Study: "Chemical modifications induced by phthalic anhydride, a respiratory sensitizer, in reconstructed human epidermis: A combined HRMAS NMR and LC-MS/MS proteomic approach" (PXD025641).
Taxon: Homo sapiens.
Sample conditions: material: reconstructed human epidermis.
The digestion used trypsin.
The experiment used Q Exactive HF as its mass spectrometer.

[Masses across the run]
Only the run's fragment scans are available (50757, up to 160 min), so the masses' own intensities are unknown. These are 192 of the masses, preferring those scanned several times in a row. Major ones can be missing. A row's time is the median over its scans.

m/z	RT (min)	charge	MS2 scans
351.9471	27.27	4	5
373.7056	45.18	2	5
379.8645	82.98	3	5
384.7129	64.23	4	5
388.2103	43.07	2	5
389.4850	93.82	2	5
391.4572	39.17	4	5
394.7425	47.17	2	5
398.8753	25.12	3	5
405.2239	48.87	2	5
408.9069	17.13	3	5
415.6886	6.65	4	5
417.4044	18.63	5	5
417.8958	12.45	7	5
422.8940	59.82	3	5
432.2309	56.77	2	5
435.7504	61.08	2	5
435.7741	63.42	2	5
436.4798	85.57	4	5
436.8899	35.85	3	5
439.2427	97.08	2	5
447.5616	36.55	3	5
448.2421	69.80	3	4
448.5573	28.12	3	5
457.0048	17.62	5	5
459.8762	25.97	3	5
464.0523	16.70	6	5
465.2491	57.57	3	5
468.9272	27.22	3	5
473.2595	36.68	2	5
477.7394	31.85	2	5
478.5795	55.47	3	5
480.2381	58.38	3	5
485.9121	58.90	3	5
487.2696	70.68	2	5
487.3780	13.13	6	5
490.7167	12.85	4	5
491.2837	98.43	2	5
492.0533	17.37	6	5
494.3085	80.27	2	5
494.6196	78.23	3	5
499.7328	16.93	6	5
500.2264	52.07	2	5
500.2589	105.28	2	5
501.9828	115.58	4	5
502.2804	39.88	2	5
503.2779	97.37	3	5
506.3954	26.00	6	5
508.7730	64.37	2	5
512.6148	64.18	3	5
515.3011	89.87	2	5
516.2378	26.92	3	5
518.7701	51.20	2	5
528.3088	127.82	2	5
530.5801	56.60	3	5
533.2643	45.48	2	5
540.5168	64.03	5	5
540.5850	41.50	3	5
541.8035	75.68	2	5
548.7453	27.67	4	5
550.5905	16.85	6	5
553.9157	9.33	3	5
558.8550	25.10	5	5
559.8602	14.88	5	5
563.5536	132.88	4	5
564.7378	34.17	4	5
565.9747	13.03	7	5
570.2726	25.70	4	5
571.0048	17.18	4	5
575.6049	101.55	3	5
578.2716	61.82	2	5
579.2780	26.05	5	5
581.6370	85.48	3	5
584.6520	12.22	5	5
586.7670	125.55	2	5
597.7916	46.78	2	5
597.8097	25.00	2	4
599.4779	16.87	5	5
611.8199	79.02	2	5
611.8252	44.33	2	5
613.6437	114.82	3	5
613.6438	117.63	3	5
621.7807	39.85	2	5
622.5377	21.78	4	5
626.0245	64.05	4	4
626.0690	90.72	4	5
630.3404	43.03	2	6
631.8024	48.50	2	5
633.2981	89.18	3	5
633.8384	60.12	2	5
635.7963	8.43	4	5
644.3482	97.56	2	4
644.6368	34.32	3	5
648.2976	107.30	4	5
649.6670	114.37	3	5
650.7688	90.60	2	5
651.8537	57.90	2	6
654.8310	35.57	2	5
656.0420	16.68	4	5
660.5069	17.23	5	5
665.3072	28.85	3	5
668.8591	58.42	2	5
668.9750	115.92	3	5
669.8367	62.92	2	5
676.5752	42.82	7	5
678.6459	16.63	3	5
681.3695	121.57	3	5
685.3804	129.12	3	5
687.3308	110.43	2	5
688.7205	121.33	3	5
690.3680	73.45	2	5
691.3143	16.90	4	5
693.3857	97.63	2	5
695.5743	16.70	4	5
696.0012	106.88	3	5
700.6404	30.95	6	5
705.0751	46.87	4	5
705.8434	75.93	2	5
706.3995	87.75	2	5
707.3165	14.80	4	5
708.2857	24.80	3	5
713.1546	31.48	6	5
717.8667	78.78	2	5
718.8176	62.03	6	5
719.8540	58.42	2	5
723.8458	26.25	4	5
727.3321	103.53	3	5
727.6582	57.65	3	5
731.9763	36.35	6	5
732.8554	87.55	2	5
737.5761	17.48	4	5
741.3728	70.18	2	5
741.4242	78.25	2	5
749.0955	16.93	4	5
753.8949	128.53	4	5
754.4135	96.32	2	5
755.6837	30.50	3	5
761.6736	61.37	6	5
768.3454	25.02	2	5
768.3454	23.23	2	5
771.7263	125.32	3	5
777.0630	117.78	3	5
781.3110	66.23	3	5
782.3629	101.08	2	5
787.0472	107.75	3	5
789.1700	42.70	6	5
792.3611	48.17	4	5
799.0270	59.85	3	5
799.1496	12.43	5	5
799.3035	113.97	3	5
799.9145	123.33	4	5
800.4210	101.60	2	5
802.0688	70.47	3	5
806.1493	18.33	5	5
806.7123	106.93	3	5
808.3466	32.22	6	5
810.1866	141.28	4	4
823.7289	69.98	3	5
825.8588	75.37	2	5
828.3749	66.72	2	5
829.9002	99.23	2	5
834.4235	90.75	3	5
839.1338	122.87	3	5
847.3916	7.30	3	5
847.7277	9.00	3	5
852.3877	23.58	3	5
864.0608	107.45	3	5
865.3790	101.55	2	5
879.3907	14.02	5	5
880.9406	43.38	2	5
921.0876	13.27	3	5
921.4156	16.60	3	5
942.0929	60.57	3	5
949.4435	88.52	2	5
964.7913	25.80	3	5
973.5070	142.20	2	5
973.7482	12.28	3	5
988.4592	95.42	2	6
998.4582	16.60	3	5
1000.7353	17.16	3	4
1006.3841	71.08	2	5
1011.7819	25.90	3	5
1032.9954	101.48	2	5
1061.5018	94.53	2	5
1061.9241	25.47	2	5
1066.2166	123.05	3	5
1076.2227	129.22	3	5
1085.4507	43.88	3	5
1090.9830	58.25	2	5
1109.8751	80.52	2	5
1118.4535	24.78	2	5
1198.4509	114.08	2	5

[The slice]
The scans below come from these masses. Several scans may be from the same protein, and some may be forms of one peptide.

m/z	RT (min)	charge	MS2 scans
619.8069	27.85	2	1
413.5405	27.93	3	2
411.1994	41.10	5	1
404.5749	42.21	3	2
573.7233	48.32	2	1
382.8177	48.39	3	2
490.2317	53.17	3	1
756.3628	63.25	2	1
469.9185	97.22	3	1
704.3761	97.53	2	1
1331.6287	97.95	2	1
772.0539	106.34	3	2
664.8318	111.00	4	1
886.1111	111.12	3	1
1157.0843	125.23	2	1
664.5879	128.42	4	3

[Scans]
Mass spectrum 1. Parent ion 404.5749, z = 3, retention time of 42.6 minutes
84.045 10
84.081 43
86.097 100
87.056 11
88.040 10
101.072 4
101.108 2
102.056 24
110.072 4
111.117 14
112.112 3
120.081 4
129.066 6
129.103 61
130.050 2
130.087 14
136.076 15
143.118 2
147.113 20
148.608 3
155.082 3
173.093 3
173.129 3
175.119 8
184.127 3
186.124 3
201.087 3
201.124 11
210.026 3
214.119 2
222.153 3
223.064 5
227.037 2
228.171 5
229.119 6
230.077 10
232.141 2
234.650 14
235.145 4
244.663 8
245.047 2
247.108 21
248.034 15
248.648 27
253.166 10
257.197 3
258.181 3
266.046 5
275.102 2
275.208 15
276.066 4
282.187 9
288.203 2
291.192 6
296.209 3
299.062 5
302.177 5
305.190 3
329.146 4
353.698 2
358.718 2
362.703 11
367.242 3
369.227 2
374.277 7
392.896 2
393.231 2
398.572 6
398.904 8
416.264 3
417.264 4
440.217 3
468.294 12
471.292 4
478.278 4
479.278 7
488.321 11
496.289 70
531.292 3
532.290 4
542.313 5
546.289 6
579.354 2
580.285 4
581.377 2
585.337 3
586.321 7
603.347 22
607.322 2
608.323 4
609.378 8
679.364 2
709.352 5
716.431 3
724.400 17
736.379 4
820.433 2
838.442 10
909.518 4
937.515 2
Best match: [+26.0157]-LRAEIDNVKK
Assignment confidence: very likely, 85%
Source protein: Keratin, type II cytoskeletal 5 (KRT5, P13647) (or a close relative)
Fragment ions:
m/z 84.045: imm E-18
m/z 84.081: imm K-17
m/z 86.097: imm L/I
m/z 87.056: imm N
m/z 88.040: imm D
m/z 101.108: imm K
m/z 102.056: imm E
m/z 112.112: a1
m/z 129.103: y1-18
m/z 130.087: y1-17
m/z 147.113: y1
m/z 148.608: b2^2+
m/z 173.093: internal-AE-28
m/z 175.119: b3-18^2+
m/z 184.127: b3^2+
m/z 186.124: internal-NV-28
m/z 201.087: internal-AE
m/z 201.124: internal-ID-28
m/z 214.119: internal-NV
m/z 228.171: internal-VK
m/z 229.119: internal-ID
m/z 230.077: internal-DN
m/z 244.663: y4^2+
m/z 248.648: b4^2+
m/z 257.197: y2-18
m/z 258.181: y2-17
m/z 275.208: y2
m/z 296.209: b2
m/z 302.177: y5^2+
m/z 305.190: b5^2+
m/z 329.146: internal-DNV
m/z 353.698: b6-18^2+
m/z 358.718: y6^2+
m/z 362.703: b6^2+
m/z 367.242: b3
m/z 374.277: y3
m/z 398.572: p-18^3+
m/z 398.904: p-17^3+
m/z 468.294: a4
m/z 471.292: y4-17
m/z 478.278: b4-18
m/z 488.321: y4
m/z 496.289: b4
m/z 581.377: a5
m/z 585.337: y5-18
m/z 586.321: y5-17
m/z 603.347: y5
m/z 609.378: b5
m/z 716.431: y6
m/z 724.400: b6
m/z 820.433: b7-18
m/z 838.442: b7
m/z 909.518: a8
m/z 937.515: b8

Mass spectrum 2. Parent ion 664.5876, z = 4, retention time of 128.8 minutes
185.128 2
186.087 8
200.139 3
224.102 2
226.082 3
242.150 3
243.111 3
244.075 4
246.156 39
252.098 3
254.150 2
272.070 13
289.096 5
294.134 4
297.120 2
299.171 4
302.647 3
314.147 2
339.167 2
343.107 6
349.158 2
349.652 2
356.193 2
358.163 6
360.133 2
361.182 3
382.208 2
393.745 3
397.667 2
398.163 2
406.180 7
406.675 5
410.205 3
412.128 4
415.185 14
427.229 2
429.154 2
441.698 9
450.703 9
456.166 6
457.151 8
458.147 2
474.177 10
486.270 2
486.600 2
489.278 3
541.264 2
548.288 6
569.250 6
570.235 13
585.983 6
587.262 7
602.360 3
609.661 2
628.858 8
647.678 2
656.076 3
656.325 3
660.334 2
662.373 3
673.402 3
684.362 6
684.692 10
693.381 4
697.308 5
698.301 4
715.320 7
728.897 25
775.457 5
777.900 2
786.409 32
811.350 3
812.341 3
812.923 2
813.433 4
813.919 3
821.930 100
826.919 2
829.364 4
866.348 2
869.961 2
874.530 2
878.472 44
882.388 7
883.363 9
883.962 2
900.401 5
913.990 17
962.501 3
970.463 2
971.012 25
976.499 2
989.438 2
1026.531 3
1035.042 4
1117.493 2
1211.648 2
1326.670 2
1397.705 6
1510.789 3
Best match: QC[+57.0215]ANLQNAIADAEQRGELALKDAR
Assignment confidence: near certain, 99%
Source protein: Keratin, type II cytoskeletal 5 (KRT5, P13647) (or a close relative)
Fragment ions:
m/z 185.128: internal-AI
m/z 186.087: internal-AN
m/z 242.150: internal-LQ
m/z 243.111: internal-QN
m/z 246.156: y2
m/z 272.070: b2-17
m/z 289.096: b2
m/z 299.171: internal-ANL
m/z 314.147: internal-QNA
m/z 343.107: b3-17
m/z 356.193: internal-NLQ
m/z 360.133: b3
m/z 361.182: y3
m/z 393.745: y7^2+
m/z 427.229: internal-ANLQ
m/z 456.166: b4-18
m/z 457.151: b4-17
m/z 474.177: b4
m/z 486.270: y13^3+
m/z 486.600: y13^3+ isotope
m/z 489.278: y4
m/z 548.288: y15^3+
m/z 569.250: b5-18
m/z 570.235: b5-17
m/z 585.983: y16^3+
m/z 587.262: b5
m/z 602.360: y5
m/z 609.661: y17^3+
m/z 628.858: y11^2+
m/z 647.678: y18^3+
m/z 660.334: p-17^4+
m/z 673.402: y6
m/z 693.381: y12^2+
m/z 697.308: b6-18
m/z 715.320: b6
m/z 728.897: y13^2+
m/z 777.900: y14-17^2+
m/z 786.409: y14^2+
m/z 811.350: b7-18
m/z 812.341: b7-17
m/z 812.923: y15-18^2+
m/z 821.930: y15^2+
m/z 829.364: b7
m/z 869.961: y16-17^2+
m/z 878.472: y16^2+
m/z 882.388: b8-18
m/z 900.401: b8
m/z 913.990: y17^2+
m/z 962.501: y18-17^2+
m/z 971.012: y18^2+
m/z 1026.531: y19-17^2+
m/z 1035.042: y19^2+

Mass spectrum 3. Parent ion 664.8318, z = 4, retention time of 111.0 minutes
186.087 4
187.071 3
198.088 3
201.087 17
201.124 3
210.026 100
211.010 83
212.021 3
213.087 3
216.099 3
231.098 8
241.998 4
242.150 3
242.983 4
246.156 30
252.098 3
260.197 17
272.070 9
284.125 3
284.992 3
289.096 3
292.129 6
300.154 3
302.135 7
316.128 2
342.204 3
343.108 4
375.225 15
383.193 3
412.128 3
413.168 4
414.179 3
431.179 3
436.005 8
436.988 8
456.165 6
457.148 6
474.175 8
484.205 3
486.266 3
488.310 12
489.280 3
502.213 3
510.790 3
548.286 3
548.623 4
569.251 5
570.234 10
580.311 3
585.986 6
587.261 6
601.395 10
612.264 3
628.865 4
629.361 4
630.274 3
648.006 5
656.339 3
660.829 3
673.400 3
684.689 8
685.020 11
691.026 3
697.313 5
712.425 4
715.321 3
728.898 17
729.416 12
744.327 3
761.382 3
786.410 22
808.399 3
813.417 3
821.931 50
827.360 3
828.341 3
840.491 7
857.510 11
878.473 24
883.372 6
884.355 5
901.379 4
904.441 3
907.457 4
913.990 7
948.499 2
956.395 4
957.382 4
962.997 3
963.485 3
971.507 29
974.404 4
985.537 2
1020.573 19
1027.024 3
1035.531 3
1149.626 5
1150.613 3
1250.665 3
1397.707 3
Against scan 2, the neutral mass is about 0.98 Da heavier. Shared peaks include that scan's y13^2+, y13^3+, y14^2+, y15^2+, y15^3+, y16^2+, y16^3+ and y17^2+. Moved by the same mass, divided by the ion's charge: that scan's b8 to 901.379, y18^2+ to 971.507, y18^3+ to 648.006, y19^2+ to 1035.531.
Best match: QC[+57.0215]ANLQN[+0.9840]AIADAEQRGELALKDAR
Assignment confidence: near certain, 99%
Source protein: Keratin, type II cytoskeletal 5 (KRT5, P13647) (or a close relative)
Fragment ions:
m/z 246.156: y2
m/z 272.070: b2-17
m/z 289.096: b2
m/z 300.154: internal-N[+0.9840]AI
m/z 343.108: b3-17
m/z 456.165: b4-18
m/z 457.148: b4-17
m/z 474.175: b4
m/z 486.266: y13^3+
m/z 489.280: y4
m/z 548.286: y15^3+
m/z 548.623: y15^3+ isotope
m/z 569.251: b5-18
m/z 570.234: b5-17
m/z 585.986: y16^3+
m/z 587.261: b5
m/z 628.865: y11^2+
m/z 629.361: y11^2+ isotope
m/z 648.006: y18^3+
m/z 673.400: y6
m/z 697.313: b6-18
m/z 715.321: b6
m/z 728.898: y13^2+
m/z 786.410: y14^2+
m/z 813.417: y15-17^2+
m/z 821.931: y15^2+
m/z 878.473: y16^2+
m/z 883.372: b8-18
m/z 884.355: b8-17
m/z 901.379: b8
m/z 913.990: y17^2+
m/z 962.997: y18-17^2+
m/z 971.507: y18^2+
m/z 1027.024: y19-17^2+
m/z 1035.531: y19^2+

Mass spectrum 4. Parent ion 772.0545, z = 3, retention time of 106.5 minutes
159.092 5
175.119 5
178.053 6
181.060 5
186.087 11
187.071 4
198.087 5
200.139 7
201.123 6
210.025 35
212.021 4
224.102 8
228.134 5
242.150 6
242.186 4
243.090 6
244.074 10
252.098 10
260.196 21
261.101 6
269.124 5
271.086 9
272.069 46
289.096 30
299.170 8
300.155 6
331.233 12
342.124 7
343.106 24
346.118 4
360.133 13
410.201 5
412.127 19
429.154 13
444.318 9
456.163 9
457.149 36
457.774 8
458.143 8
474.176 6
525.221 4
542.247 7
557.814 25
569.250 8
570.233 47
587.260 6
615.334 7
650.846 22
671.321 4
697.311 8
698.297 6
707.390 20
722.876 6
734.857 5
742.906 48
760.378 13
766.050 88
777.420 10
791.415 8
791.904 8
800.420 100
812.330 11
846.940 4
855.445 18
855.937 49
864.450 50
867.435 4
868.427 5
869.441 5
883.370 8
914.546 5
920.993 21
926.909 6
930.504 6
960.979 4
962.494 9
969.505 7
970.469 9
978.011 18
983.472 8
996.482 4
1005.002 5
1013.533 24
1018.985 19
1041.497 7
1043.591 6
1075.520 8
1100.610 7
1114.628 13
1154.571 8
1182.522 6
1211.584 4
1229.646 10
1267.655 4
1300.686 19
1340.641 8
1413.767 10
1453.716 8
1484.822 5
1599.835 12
Compared with scan 3, the neutral mass is about 342.16 Da lighter. The peaks in common include that scan's b2, b4 and b5. Shifted by that mass, divided by the ion's charge: that scan's y13^2+ to 557.814 (y10^2+ here), y14^2+ to 615.334 (y11^2+ here), y15^2+ to 650.846 (y12^2+ here), y16^2+ to 707.390 (y13^2+ here), y17^2+ to 742.906 (y14^2+ here).
Best match: QC[+57.0215]ANLQN[+0.9840]AIADAEQRGELALK
Assignment confidence: near certain, 99%
Source protein: Keratin, type II cytoskeletal 5 (KRT5, P13647) (or a close relative)
Fragment ions:
m/z 186.087: internal-AN
m/z 187.071: internal-N[+0.9840]A
m/z 200.139: internal-NL-28
m/z 228.134: internal-NL
m/z 242.150: internal-LQ
m/z 242.186: y2-18
m/z 260.196: y2
m/z 261.101: a2
m/z 271.086: b2-18
m/z 272.069: b2-17
m/z 289.096: b2
m/z 299.170: internal-ANL
m/z 300.155: internal-N[+0.9840]AI
m/z 331.233: y3
m/z 342.124: b3-18
m/z 343.106: b3-17
m/z 346.118: internal-C[+57.0215]AN
m/z 360.133: b3
m/z 444.318: y4
m/z 456.163: b4-18
m/z 457.149: b4-17
m/z 457.774: y8^2+
m/z 474.176: b4
m/z 557.814: y10^2+
m/z 569.250: b5-18
m/z 570.233: b5-17
m/z 587.260: b5
m/z 615.334: y11^2+
m/z 650.846: y12^2+
m/z 697.311: b6-18
m/z 698.297: b6-17
m/z 707.390: y13^2+
m/z 742.906: y14^2+
m/z 766.050: p-18^3+
m/z 791.415: y15-18^2+
m/z 791.904: y15-17^2+
m/z 800.420: y15^2+
m/z 812.330: b7-18
m/z 855.445: y16-18^2+
m/z 855.937: y16-17^2+
m/z 864.450: y16^2+
m/z 883.370: b8-18
m/z 914.546: y8
m/z 920.993: y17^2+
m/z 926.909: b17-18^2+
m/z 969.505: y18-17^2+
m/z 978.011: y18^2+
m/z 1013.533: y19^2+
m/z 1018.985: b19-18^2+
m/z 1043.591: y9
m/z 1075.520: b20-18^2+
m/z 1114.628: y10
m/z 1182.522: b11-18
m/z 1229.646: y11
m/z 1300.686: y12
m/z 1413.767: y13
m/z 1599.835: y15

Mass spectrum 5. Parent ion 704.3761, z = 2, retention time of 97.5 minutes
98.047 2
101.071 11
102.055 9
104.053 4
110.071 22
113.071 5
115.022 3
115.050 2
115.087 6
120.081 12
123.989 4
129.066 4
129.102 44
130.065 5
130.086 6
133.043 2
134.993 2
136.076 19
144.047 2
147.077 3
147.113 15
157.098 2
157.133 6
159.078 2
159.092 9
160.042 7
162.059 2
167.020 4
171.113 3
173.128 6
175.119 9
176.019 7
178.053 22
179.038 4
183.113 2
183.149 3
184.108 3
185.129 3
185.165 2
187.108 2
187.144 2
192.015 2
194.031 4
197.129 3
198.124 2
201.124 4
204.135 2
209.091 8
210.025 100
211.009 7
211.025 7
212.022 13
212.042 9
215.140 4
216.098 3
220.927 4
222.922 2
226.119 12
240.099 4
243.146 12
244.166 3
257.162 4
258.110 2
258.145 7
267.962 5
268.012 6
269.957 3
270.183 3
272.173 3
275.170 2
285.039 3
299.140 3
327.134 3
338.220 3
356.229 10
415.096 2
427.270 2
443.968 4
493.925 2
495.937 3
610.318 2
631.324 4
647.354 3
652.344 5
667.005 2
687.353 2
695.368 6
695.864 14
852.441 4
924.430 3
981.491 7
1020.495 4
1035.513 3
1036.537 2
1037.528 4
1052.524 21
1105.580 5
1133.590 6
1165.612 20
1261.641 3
Best match: NKLAELEEALQK with a sodium ion in place of a proton (+21.982 Da); the site is not settled
Assignment confidence: very likely, 90%
Source protein: Keratin, type II cytoskeletal 5 (KRT5, P13647) (or a close relative)
Fragment ions:
m/z 101.071: imm Q
m/z 102.055: imm E
m/z 129.102: y1-18
m/z 130.086: y1-17
m/z 147.113: y1
m/z 226.119: b2-17
m/z 243.146: b2
m/z 257.162: y2-18
m/z 258.145: y2-17
m/z 275.170: y2
m/z 338.220: b3-18
m/z 356.229: b3
m/z 427.270: b4
m/z 610.318: y5
m/z 631.324: b11^2+
m/z 647.354: y11^2+
m/z 695.368: p-18^2+
m/z 695.864: p-17^2+
m/z 852.441: y7
m/z 981.491: y8
m/z 1020.495: b9
m/z 1035.513: y9-17
m/z 1052.524: y9
m/z 1105.580: a10
m/z 1133.590: b10
m/z 1165.612: y10
m/z 1261.641: b11

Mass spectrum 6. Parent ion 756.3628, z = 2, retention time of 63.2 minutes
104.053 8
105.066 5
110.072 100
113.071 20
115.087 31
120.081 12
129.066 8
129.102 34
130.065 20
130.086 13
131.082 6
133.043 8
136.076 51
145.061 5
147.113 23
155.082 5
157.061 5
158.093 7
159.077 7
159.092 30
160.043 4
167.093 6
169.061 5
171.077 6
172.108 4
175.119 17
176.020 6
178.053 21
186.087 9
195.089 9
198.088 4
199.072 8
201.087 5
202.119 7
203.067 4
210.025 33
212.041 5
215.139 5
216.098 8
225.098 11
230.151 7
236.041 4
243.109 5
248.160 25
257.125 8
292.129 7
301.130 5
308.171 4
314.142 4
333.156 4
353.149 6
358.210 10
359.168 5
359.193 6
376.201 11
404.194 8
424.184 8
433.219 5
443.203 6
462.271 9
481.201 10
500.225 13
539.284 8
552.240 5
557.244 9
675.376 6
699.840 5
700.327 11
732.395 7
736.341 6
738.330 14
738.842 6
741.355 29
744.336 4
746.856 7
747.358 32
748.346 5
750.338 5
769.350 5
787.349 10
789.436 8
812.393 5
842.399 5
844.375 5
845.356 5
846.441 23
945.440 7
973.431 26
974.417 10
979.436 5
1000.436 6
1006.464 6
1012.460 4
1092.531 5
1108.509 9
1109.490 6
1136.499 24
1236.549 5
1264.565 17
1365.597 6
Best match: [+26.0157]-SRTEAESWYQTK
Assignment confidence: likely, 65%
Source protein: Keratin, type II cytoskeletal 5 (KRT5, P13647) (or a close relative), if the peptide is right
Fragment ions:
m/z 129.102: y1-18
m/z 130.086: y1-17
m/z 136.076: imm Y
m/z 147.113: y1
m/z 159.092: imm W
m/z 230.151: y2-18
m/z 248.160: y2
m/z 358.210: y3-18
m/z 359.193: y3-17
m/z 539.284: y4
m/z 699.840: y11^2+
m/z 700.327: b6
m/z 747.358: p-18^2+
m/z 769.350: b7-18
m/z 787.349: b7
m/z 812.393: y6
m/z 945.440: a8
m/z 973.431: b8
m/z 1012.460: y8
m/z 1108.509: a9
m/z 1136.499: b9
m/z 1264.565: b10
m/z 1365.597: b11

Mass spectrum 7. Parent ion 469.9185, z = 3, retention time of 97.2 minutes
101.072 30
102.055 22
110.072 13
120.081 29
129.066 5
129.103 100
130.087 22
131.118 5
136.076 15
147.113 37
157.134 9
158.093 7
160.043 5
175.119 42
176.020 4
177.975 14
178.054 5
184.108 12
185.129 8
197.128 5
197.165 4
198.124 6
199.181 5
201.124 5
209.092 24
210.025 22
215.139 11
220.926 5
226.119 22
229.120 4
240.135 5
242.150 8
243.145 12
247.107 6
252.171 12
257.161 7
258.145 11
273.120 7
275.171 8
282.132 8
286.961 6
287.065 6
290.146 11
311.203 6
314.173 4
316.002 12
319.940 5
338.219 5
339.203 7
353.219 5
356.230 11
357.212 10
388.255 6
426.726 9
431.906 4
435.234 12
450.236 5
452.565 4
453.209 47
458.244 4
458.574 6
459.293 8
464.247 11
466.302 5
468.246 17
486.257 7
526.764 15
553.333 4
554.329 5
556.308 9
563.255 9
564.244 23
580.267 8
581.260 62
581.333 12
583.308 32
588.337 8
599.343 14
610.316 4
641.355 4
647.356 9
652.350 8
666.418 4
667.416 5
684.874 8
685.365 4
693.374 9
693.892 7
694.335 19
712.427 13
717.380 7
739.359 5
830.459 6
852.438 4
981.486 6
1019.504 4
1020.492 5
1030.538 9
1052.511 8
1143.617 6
Same neutral mass as scan 5, in a different charge state and at about the same time. A modification may sit on another residue here, which would move the fragments between the two sites. The peaks in common include that scan's b3, b9, y1, y2, y7, y8, y9 and y11^2+.
Best match: NKLAELEEALQK with a sodium ion in place of a proton (+21.982 Da) (unlocalised)
Assignment confidence: very likely, 90%
Source protein: Keratin, type II cytoskeletal 5 (KRT5, P13647) (or a close relative)
Fragment ions:
m/z 101.072: imm Q
m/z 102.055: imm E
m/z 129.103: y1-18
m/z 130.087: y1-17
m/z 147.113: y1
m/z 226.119: b2-17
m/z 243.145: b2
m/z 257.161: y2-18
m/z 258.145: y2-17
m/z 275.171: y2
m/z 314.173: internal-LAE
m/z 338.219: b3-18
m/z 339.203: b3-17
m/z 356.230: b3
m/z 388.255: y3
m/z 426.726: y7^2+
m/z 431.906: y11^3+
m/z 459.293: y4
m/z 464.247: p-17^3+
m/z 526.764: y9^2+
m/z 556.308: b5
m/z 583.308: y10^2+
m/z 588.337: y5
m/z 647.356: y11^2+
m/z 739.359: y6
m/z 852.438: y7
m/z 981.486: y8
m/z 1020.492: b9
m/z 1052.511: y9

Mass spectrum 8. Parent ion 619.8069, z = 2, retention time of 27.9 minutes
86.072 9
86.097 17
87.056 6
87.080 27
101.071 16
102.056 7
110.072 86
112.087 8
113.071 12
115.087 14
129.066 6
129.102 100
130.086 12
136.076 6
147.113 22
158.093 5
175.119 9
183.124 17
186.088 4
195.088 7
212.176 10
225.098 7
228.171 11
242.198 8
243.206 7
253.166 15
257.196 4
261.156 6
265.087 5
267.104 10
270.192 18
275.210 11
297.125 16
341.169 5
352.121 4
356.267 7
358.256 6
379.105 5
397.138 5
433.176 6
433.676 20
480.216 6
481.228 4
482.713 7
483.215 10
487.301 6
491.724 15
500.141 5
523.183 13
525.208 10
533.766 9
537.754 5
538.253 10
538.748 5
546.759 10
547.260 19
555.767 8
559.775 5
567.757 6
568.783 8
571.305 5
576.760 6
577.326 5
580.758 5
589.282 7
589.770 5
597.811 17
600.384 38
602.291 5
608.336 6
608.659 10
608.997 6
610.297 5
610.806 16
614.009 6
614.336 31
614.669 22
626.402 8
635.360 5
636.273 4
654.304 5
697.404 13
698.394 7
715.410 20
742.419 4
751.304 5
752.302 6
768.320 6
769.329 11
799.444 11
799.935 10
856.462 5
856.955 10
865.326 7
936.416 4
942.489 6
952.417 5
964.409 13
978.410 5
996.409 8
Relative to scan 1, the neutral mass is about 26.90 Da heavier. Shared peaks include scan 1's y1 and y2. Moved by the same mass: scan 1's b4 to 523.183, b5 to 636.273, b6 to 751.304, b7 to 865.326, b8 to 964.409.
Best match: LRAEIDNVKK, carrying an iron(III) ion in place of three protons (+52.911 Da) at an undetermined site
Assignment confidence: very likely, 90%
Source protein: Keratin, type II cytoskeletal 5 (KRT5, P13647) (or a close relative)
Fragment ions:
m/z 86.097: imm L/I
m/z 87.056: imm N
m/z 112.087: imm R-17
m/z 129.102: y1-18
m/z 130.086: y1-17
m/z 147.113: y1
m/z 242.198: a2
m/z 253.166: b2-17
m/z 270.192: b2
m/z 275.210: y2
m/z 356.267: y3-18
m/z 433.176: b7^2+
m/z 482.713: b8^2+
m/z 523.183: b4
m/z 537.754: b9-18^2+
m/z 538.253: b9-17^2+
m/z 546.759: b9^2+
m/z 610.806: p-18^2+
m/z 636.273: b5
m/z 751.304: b6
m/z 865.326: b7
m/z 936.416: a8
m/z 952.417: y8-17
m/z 964.409: b8

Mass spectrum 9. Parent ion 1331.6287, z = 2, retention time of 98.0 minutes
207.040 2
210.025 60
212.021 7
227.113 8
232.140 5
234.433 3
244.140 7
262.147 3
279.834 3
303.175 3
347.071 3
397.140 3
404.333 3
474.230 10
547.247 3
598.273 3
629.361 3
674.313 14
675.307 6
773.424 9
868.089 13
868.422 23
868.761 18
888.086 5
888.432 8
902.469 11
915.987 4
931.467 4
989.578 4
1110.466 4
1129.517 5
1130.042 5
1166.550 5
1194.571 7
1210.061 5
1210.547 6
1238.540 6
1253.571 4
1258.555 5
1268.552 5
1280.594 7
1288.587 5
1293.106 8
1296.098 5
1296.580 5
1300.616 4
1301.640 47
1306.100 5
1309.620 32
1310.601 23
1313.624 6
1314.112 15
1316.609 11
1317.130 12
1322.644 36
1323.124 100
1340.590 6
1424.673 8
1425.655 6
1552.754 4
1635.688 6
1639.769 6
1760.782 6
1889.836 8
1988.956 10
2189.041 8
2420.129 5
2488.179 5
Best match: SRTEAESWYQ[+0.9840]TKYEELQQTAGR
Assignment confidence: toss-up, 45%
Source protein: Keratin, type II cytoskeletal 5 (KRT5, P13647) (or a close relative), if the peptide is right
Fragment ions:
m/z 227.113: b2-17
m/z 232.140: y2
m/z 244.140: b2
m/z 303.175: y3
m/z 474.230: b4
m/z 674.313: b6
m/z 773.424: y7
m/z 902.469: y8
m/z 1110.466: b9
m/z 1194.571: y10
m/z 1210.061: y20^2+
m/z 1322.644: y11
m/z 1323.124: p-17^2+
m/z 1340.590: b11
m/z 1552.754: y13
m/z 1760.782: b14
m/z 1889.836: b15
m/z 1988.956: y16
m/z 2189.041: y18

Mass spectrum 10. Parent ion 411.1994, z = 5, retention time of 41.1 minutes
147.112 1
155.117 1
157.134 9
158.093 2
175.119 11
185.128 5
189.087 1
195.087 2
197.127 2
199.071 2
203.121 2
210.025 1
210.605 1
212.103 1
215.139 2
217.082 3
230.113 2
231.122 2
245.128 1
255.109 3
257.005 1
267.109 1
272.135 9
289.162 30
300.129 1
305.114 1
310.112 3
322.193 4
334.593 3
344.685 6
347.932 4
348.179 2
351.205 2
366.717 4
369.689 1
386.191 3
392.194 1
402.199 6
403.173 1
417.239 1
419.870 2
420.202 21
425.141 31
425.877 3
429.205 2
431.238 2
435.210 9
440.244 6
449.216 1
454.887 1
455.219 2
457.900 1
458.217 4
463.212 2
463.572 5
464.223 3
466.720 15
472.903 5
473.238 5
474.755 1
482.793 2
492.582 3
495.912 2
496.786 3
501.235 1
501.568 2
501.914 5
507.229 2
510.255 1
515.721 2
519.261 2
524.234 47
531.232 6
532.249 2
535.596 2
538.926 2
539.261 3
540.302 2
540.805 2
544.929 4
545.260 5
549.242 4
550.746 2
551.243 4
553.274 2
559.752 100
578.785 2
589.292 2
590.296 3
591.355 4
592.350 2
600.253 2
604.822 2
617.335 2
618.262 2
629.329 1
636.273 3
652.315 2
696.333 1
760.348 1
Best match: HGDDLRNTKHEISEMNR
Assignment confidence: near certain, 99%
Source protein: Keratin, type II cytoskeletal 5 (KRT5, P13647) (or a close relative)
Fragment ions:
m/z 158.093: y1-17
m/z 175.119: y1
m/z 195.087: b2
m/z 210.605: y3^2+
m/z 272.135: y2-17
m/z 289.162: y2
m/z 310.112: b3
m/z 392.194: b10^3+
m/z 403.173: y3-17
m/z 420.202: y3
m/z 425.141: b4
m/z 435.210: b11^3+
m/z 472.903: b12^3+
m/z 473.238: b12^3+ isotope
m/z 501.914: b13^3+
m/z 510.255: b9-18^2+
m/z 519.261: b9^2+
m/z 531.232: y4-18
m/z 544.929: b14^3+
m/z 545.260: b14^3+ isotope
m/z 549.242: y4
m/z 578.785: b10-18^2+
m/z 618.262: y5-18
m/z 636.273: y5
m/z 652.315: b11^2+

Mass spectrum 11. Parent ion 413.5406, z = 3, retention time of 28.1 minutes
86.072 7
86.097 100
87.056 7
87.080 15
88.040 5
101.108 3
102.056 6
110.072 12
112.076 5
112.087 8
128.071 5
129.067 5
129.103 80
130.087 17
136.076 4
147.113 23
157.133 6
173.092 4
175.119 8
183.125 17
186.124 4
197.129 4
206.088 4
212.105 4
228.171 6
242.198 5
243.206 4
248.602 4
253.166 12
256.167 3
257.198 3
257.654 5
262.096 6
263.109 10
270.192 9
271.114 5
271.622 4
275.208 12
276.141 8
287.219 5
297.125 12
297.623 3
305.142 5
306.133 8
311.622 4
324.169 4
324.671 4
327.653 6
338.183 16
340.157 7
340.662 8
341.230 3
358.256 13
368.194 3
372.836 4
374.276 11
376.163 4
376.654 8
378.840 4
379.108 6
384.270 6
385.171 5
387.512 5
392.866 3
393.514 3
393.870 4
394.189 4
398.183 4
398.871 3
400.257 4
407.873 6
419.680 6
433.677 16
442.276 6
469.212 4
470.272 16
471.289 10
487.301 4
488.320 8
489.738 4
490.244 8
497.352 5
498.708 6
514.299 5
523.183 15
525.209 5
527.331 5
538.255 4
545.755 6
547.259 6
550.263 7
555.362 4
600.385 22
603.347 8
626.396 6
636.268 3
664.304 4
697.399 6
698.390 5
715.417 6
Same neutral mass as scan 8, at another charge and at about the same time. The peaks in common include that scan's b2, b4, b5, y1 and y2.
Best match: LRAEIDNVKK and an iron(III) ion in place of three protons (+52.911 Da), position not fixed by the fragments
Assignment confidence: very likely, 90%
Source protein: Keratin, type II cytoskeletal 5 (KRT5, P13647) (or a close relative)
Fragment ions:
m/z 86.097: imm L/I
m/z 87.056: imm N
m/z 88.040: imm D
m/z 101.108: imm K
m/z 112.087: imm R-17
m/z 129.103: y1-18
m/z 130.087: y1-17
m/z 147.113: y1
m/z 242.198: a2
m/z 253.166: b2-17
m/z 257.198: y2-18
m/z 262.096: b4^2+
m/z 270.192: b2
m/z 275.208: y2
m/z 341.230: b3
m/z 374.276: y3
m/z 471.289: y4-17
m/z 488.320: y4
m/z 523.183: b4
m/z 603.347: y5
m/z 636.268: b5

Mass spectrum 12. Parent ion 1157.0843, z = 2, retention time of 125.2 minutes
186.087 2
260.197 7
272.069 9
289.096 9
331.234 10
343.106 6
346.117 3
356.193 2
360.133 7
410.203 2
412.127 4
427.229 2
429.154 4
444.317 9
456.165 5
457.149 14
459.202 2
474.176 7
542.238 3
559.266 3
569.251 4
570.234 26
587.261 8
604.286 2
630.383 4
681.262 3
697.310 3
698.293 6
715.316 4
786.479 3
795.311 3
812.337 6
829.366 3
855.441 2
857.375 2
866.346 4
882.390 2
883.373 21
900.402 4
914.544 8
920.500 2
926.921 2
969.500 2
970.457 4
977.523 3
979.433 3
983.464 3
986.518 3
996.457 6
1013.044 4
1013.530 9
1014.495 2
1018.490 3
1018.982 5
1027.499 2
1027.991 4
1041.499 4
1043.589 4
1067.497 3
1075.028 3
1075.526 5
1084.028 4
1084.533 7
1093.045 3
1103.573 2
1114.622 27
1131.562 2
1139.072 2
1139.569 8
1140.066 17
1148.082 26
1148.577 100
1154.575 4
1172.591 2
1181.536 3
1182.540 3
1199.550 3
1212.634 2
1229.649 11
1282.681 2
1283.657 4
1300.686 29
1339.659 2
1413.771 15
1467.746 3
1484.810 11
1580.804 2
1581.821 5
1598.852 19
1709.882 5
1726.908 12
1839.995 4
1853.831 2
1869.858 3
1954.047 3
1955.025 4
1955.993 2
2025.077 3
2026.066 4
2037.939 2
Compared with scan 4, this peptide measures about 0.99 Da lighter. Shared peaks include that scan's y3, y4, y8, y9, y10, y11, y12 and y13. Shifted by that mass, divided by the ion's charge: that scan's y15 to 1598.852, y17^2+ to 920.500, y18^2+ to 977.523, y19^2+ to 1013.044.
Best match: QC[+57.0215]ANLQNAIADAEQRGELALK
Assignment confidence: near certain, 99%
Source protein: Keratin, type II cytoskeletal 5 (KRT5, P13647) (or a close relative)
Fragment ions:
m/z 186.087: internal-AN
m/z 260.197: y2
m/z 272.069: b2-17
m/z 289.096: b2
m/z 331.234: y3
m/z 343.106: b3-17
m/z 346.117: internal-C[+57.0215]AN
m/z 356.193: internal-NLQ
m/z 360.133: b3
m/z 427.229: internal-ANLQ
m/z 444.317: y4
m/z 456.165: b4-18
m/z 457.149: b4-17
m/z 459.202: internal-C[+57.0215]ANL
m/z 474.176: b4
m/z 559.266: a5
m/z 569.251: b5-18
m/z 570.234: b5-17
m/z 587.261: b5
m/z 630.383: y6
m/z 697.310: b6-18
m/z 698.293: b6-17
m/z 715.316: b6
m/z 786.479: y7
m/z 812.337: b7-17
m/z 829.366: b7
m/z 855.441: y16-17^2+
m/z 882.390: b8-18
m/z 883.373: b8-17
m/z 900.402: b8
m/z 914.544: y8
m/z 920.500: y17^2+
m/z 926.921: b17-17^2+
m/z 977.523: y18^2+
m/z 983.464: b18-17^2+
m/z 996.457: b9-17
m/z 1013.044: y19^2+
m/z 1018.490: b19-18^2+
m/z 1018.982: b19-17^2+
m/z 1027.499: b19^2+
m/z 1043.589: y9
m/z 1067.497: b10-17
m/z 1075.028: b20-18^2+
m/z 1075.526: b20-17^2+
m/z 1084.028: b20^2+
m/z 1084.533: b10
m/z 1093.045: y20^2+
m/z 1114.622: y10
m/z 1148.082: p-18^2+
m/z 1148.577: p-17^2+
m/z 1181.536: b11-18
m/z 1182.540: b11-18 isotope
m/z 1199.550: b11
m/z 1212.634: y11-17
m/z 1229.649: y11
m/z 1282.681: y12-18
m/z 1283.657: y12-17
m/z 1300.686: y12
m/z 1413.771: y13
m/z 1484.810: y14
m/z 1581.821: y15-17
m/z 1598.852: y15
m/z 1709.882: y16-17
m/z 1726.908: y16
m/z 1839.995: y17
m/z 1869.858: b17
m/z 1954.047: y18
m/z 2025.077: y19
m/z 2026.066: y19 isotope

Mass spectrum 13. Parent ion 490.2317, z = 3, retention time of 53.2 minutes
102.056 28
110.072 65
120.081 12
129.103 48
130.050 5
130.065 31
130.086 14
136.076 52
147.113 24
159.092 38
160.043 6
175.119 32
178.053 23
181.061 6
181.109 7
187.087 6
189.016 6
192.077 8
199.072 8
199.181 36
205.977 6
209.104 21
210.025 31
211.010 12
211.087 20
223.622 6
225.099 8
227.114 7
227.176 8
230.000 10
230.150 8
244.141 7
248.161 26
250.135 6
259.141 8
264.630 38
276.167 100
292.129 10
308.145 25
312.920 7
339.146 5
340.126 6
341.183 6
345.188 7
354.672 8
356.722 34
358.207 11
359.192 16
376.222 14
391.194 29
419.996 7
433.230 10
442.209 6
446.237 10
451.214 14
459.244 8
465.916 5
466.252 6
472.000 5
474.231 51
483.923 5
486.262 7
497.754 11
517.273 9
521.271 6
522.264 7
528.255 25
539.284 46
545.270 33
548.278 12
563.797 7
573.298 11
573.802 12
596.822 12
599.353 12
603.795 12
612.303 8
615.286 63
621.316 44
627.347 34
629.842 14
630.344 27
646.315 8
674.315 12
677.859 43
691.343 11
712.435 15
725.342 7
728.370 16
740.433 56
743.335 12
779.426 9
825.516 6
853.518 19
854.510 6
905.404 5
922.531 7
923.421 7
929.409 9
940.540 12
Best match: unidentified

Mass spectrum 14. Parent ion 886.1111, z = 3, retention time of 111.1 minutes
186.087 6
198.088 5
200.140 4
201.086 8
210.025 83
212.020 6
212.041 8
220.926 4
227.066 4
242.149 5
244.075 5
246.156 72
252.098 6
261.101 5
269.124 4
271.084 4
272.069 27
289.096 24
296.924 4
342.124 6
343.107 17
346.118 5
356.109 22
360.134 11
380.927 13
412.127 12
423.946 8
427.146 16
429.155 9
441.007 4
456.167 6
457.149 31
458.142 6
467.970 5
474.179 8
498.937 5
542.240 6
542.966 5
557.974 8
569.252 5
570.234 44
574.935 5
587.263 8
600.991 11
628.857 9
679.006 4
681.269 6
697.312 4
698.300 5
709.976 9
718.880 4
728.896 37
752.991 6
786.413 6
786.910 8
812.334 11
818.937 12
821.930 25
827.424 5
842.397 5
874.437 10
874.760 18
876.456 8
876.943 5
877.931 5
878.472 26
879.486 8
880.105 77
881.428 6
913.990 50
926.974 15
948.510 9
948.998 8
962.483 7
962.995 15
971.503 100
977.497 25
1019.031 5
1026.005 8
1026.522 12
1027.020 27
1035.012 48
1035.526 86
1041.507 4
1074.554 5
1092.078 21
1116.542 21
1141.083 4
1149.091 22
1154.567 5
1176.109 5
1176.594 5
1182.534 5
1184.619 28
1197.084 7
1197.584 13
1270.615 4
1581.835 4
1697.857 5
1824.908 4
The same neutral mass as scan 3, at another charge and at about the same time. The peaks in common include that scan's y11^2+, y13^2+, y14^2+, y15^2+, y16^2+, y17^2+, y18^2+ and y19^2+.
Best match: QC[+57.0215]ANLQN[+0.9840]AIADAEQRGELALKDAR
Assignment confidence: near certain, 99%
Source protein: Keratin, type II cytoskeletal 5 (KRT5, P13647) (or a close relative)
Fragment ions:
m/z 186.087: internal-AN
m/z 201.086: internal-AE
m/z 242.149: internal-LQ
m/z 246.156: y2
m/z 261.101: a2
m/z 271.084: b2-18
m/z 272.069: b2-17
m/z 289.096: b2
m/z 342.124: b3-18
m/z 343.107: b3-17
m/z 346.118: internal-C[+57.0215]AN
m/z 360.134: b3
m/z 456.167: b4-18
m/z 457.149: b4-17
m/z 474.179: b4
m/z 569.252: b5-18
m/z 570.234: b5-17
m/z 587.263: b5
m/z 628.857: y11^2+
m/z 697.312: b6-18
m/z 698.300: b6-17
m/z 728.896: y13^2+
m/z 786.413: y14^2+
m/z 786.910: y14^2+ isotope
m/z 812.334: b7-18
m/z 821.930: y15^2+
m/z 878.472: y16^2+
m/z 880.105: p-18^3+
m/z 913.990: y17^2+
m/z 962.483: y18-18^2+
m/z 962.995: y18-17^2+
m/z 971.503: y18^2+
m/z 1026.522: y19-18^2+
m/z 1027.020: y19-17^2+
m/z 1035.526: y19^2+
m/z 1092.078: y20^2+
m/z 1149.091: y21^2+
m/z 1176.109: y22-17^2+
m/z 1182.534: b11-18
m/z 1184.619: y22^2+
m/z 1197.084: b22-18^2+
m/z 1197.584: b22-17^2+

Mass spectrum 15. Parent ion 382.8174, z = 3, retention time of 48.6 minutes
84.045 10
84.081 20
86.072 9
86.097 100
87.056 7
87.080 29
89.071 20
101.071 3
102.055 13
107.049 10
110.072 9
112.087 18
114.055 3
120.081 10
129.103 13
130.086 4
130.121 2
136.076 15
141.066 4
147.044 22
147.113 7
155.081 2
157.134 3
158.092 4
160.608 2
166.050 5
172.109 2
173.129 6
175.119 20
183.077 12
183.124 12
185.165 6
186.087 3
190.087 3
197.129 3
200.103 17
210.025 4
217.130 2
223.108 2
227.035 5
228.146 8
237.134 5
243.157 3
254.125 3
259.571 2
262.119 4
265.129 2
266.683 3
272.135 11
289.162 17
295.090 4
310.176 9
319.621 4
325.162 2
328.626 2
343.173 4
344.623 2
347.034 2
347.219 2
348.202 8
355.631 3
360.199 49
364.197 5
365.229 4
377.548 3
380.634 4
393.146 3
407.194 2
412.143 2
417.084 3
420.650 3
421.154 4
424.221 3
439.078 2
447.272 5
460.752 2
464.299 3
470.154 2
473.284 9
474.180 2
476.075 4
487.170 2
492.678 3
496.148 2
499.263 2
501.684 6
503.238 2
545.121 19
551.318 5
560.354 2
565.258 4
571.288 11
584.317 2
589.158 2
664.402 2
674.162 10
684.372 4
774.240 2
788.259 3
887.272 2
Best match: AQYEEIANR with an iron(III) ion in place of three protons (+52.911 Da); the site is not settled
Assignment confidence: very likely, 90%
Source protein: Keratin, type II cytoskeletal 5 (KRT5, P13647) (or a close relative)
Fragment ions:
m/z 84.045: imm E-18
m/z 86.097: imm L/I
m/z 87.056: imm N
m/z 101.071: imm Q
m/z 102.055: imm E
m/z 112.087: imm R-17
m/z 136.076: imm Y
m/z 158.092: y1-17
m/z 172.109: a2
m/z 175.119: y1
m/z 183.077: b2-17
m/z 200.103: b2
m/z 272.135: y2-17
m/z 289.162: y2
m/z 343.173: y3-17
m/z 360.199: y3
m/z 473.284: y4
m/z 474.180: y7^2+
m/z 545.121: b4
m/z 584.317: y5-18
m/z 674.162: b5

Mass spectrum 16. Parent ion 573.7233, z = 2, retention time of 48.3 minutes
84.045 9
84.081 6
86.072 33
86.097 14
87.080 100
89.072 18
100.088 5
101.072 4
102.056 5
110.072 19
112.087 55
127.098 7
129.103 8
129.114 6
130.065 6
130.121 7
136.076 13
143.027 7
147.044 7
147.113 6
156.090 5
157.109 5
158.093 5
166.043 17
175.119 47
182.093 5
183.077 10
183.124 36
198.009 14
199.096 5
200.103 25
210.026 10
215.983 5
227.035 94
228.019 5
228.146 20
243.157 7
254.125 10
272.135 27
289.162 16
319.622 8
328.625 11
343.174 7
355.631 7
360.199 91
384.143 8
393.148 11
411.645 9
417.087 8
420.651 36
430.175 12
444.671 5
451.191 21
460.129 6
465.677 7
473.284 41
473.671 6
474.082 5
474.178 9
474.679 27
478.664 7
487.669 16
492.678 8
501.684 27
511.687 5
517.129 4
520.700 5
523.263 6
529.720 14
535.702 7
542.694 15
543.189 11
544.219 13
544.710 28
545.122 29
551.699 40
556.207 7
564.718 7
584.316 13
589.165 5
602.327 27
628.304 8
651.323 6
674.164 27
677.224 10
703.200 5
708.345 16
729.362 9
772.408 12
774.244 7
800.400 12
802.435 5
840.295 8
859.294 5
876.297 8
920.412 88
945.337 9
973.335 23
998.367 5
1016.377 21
Same neutral mass as scan 15, at another charge and at about the same time. The peaks in common include that scan's b2, b4, b5, y1, y2, y3, y4 and y7^2+.
Best match: AQYEEIANR + an iron(III) ion in place of three protons (+52.911 Da) (site open)
Assignment confidence: very likely, 90%
Source protein: Keratin, type II cytoskeletal 5 (KRT5, P13647) (or a close relative)
Fragment ions:
m/z 84.045: imm E-18
m/z 86.097: imm L/I
m/z 101.072: imm Q
m/z 102.056: imm E
m/z 112.087: imm R-17
m/z 129.114: imm R
m/z 136.076: imm Y
m/z 157.109: y1-18
m/z 158.093: y1-17
m/z 175.119: y1
m/z 182.093: b2-18
m/z 183.077: b2-17
m/z 200.103: b2
m/z 272.135: y2-17
m/z 289.162: y2
m/z 343.174: y3-17
m/z 360.199: y3
m/z 473.284: y4
m/z 474.082: internal-QYE[+52.9115]
m/z 474.178: y7^2+
m/z 517.129: a4
m/z 545.122: b4
m/z 564.718: p-18^2+
m/z 584.316: y5-18
m/z 602.327: y5
m/z 674.164: b5

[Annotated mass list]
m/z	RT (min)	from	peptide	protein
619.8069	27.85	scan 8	LRAEIDNVKK plus an iron(III) ion in place of three protons (+52.911 Da), site not determined	KRT5 (or a close relative)
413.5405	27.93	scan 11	LRAEIDNVKK and an iron(III) ion in place of three protons (+52.911 Da), position not fixed by the fragments	KRT5 (or a close relative)
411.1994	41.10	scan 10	HGDDLRNTKHEISEMNR	KRT5 (or a close relative)
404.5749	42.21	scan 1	[+26.0157]-LRAEIDNVKK	KRT5 (or a close relative)
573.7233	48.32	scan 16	AQYEEIANR, carrying an iron(III) ion in place of three protons (+52.911 Da) at an undetermined site	KRT5 (or a close relative)
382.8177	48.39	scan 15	AQYEEIANR and an iron(III) ion in place of three protons (+52.911 Da), position not fixed by the fragments	KRT5 (or a close relative)
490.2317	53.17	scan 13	unlabelled	-
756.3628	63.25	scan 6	[+26.0157]-SRTEAESWYQTK (uncertain)	KRT5 (or a close relative), if the peptide is right
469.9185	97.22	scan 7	NKLAELEEALQK and a sodium ion in place of a proton (+21.982 Da), position not fixed by the fragments	KRT5 (or a close relative)
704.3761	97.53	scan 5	NKLAELEEALQK with a sodium ion in place of a proton (+21.982 Da) (unlocalised)	KRT5 (or a close relative)
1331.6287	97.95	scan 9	SRTEAESWYQ[+0.9840]TKYEELQQTAGR (only a guess)	KRT5 (or a close relative), if the peptide is right
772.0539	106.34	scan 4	QC[+57.0215]ANLQN[+0.9840]AIADAEQRGELALK	KRT5 (or a close relative)
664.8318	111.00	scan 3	QC[+57.0215]ANLQN[+0.9840]AIADAEQRGELALKDAR	KRT5 (or a close relative)
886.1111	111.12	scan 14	QC[+57.0215]ANLQN[+0.9840]AIADAEQRGELALKDAR	KRT5 (or a close relative)
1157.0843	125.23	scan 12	QC[+57.0215]ANLQNAIADAEQRGELALK	KRT5 (or a close relative)
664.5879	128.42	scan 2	QC[+57.0215]ANLQNAIADAEQRGELALKDAR	KRT5 (or a close relative)

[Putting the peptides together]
- Scans 1, 2, 3, 4, 5, 7, 8, 10, 11, 12, 14, 15 and 16: 6 peptides of Keratin, type II cytoskeletal 5 (KRT5, P13647). These scans cover residues 344-352, 375-391 and 396-441 of its 590 residues. Scans 6 and 9 may belong here too.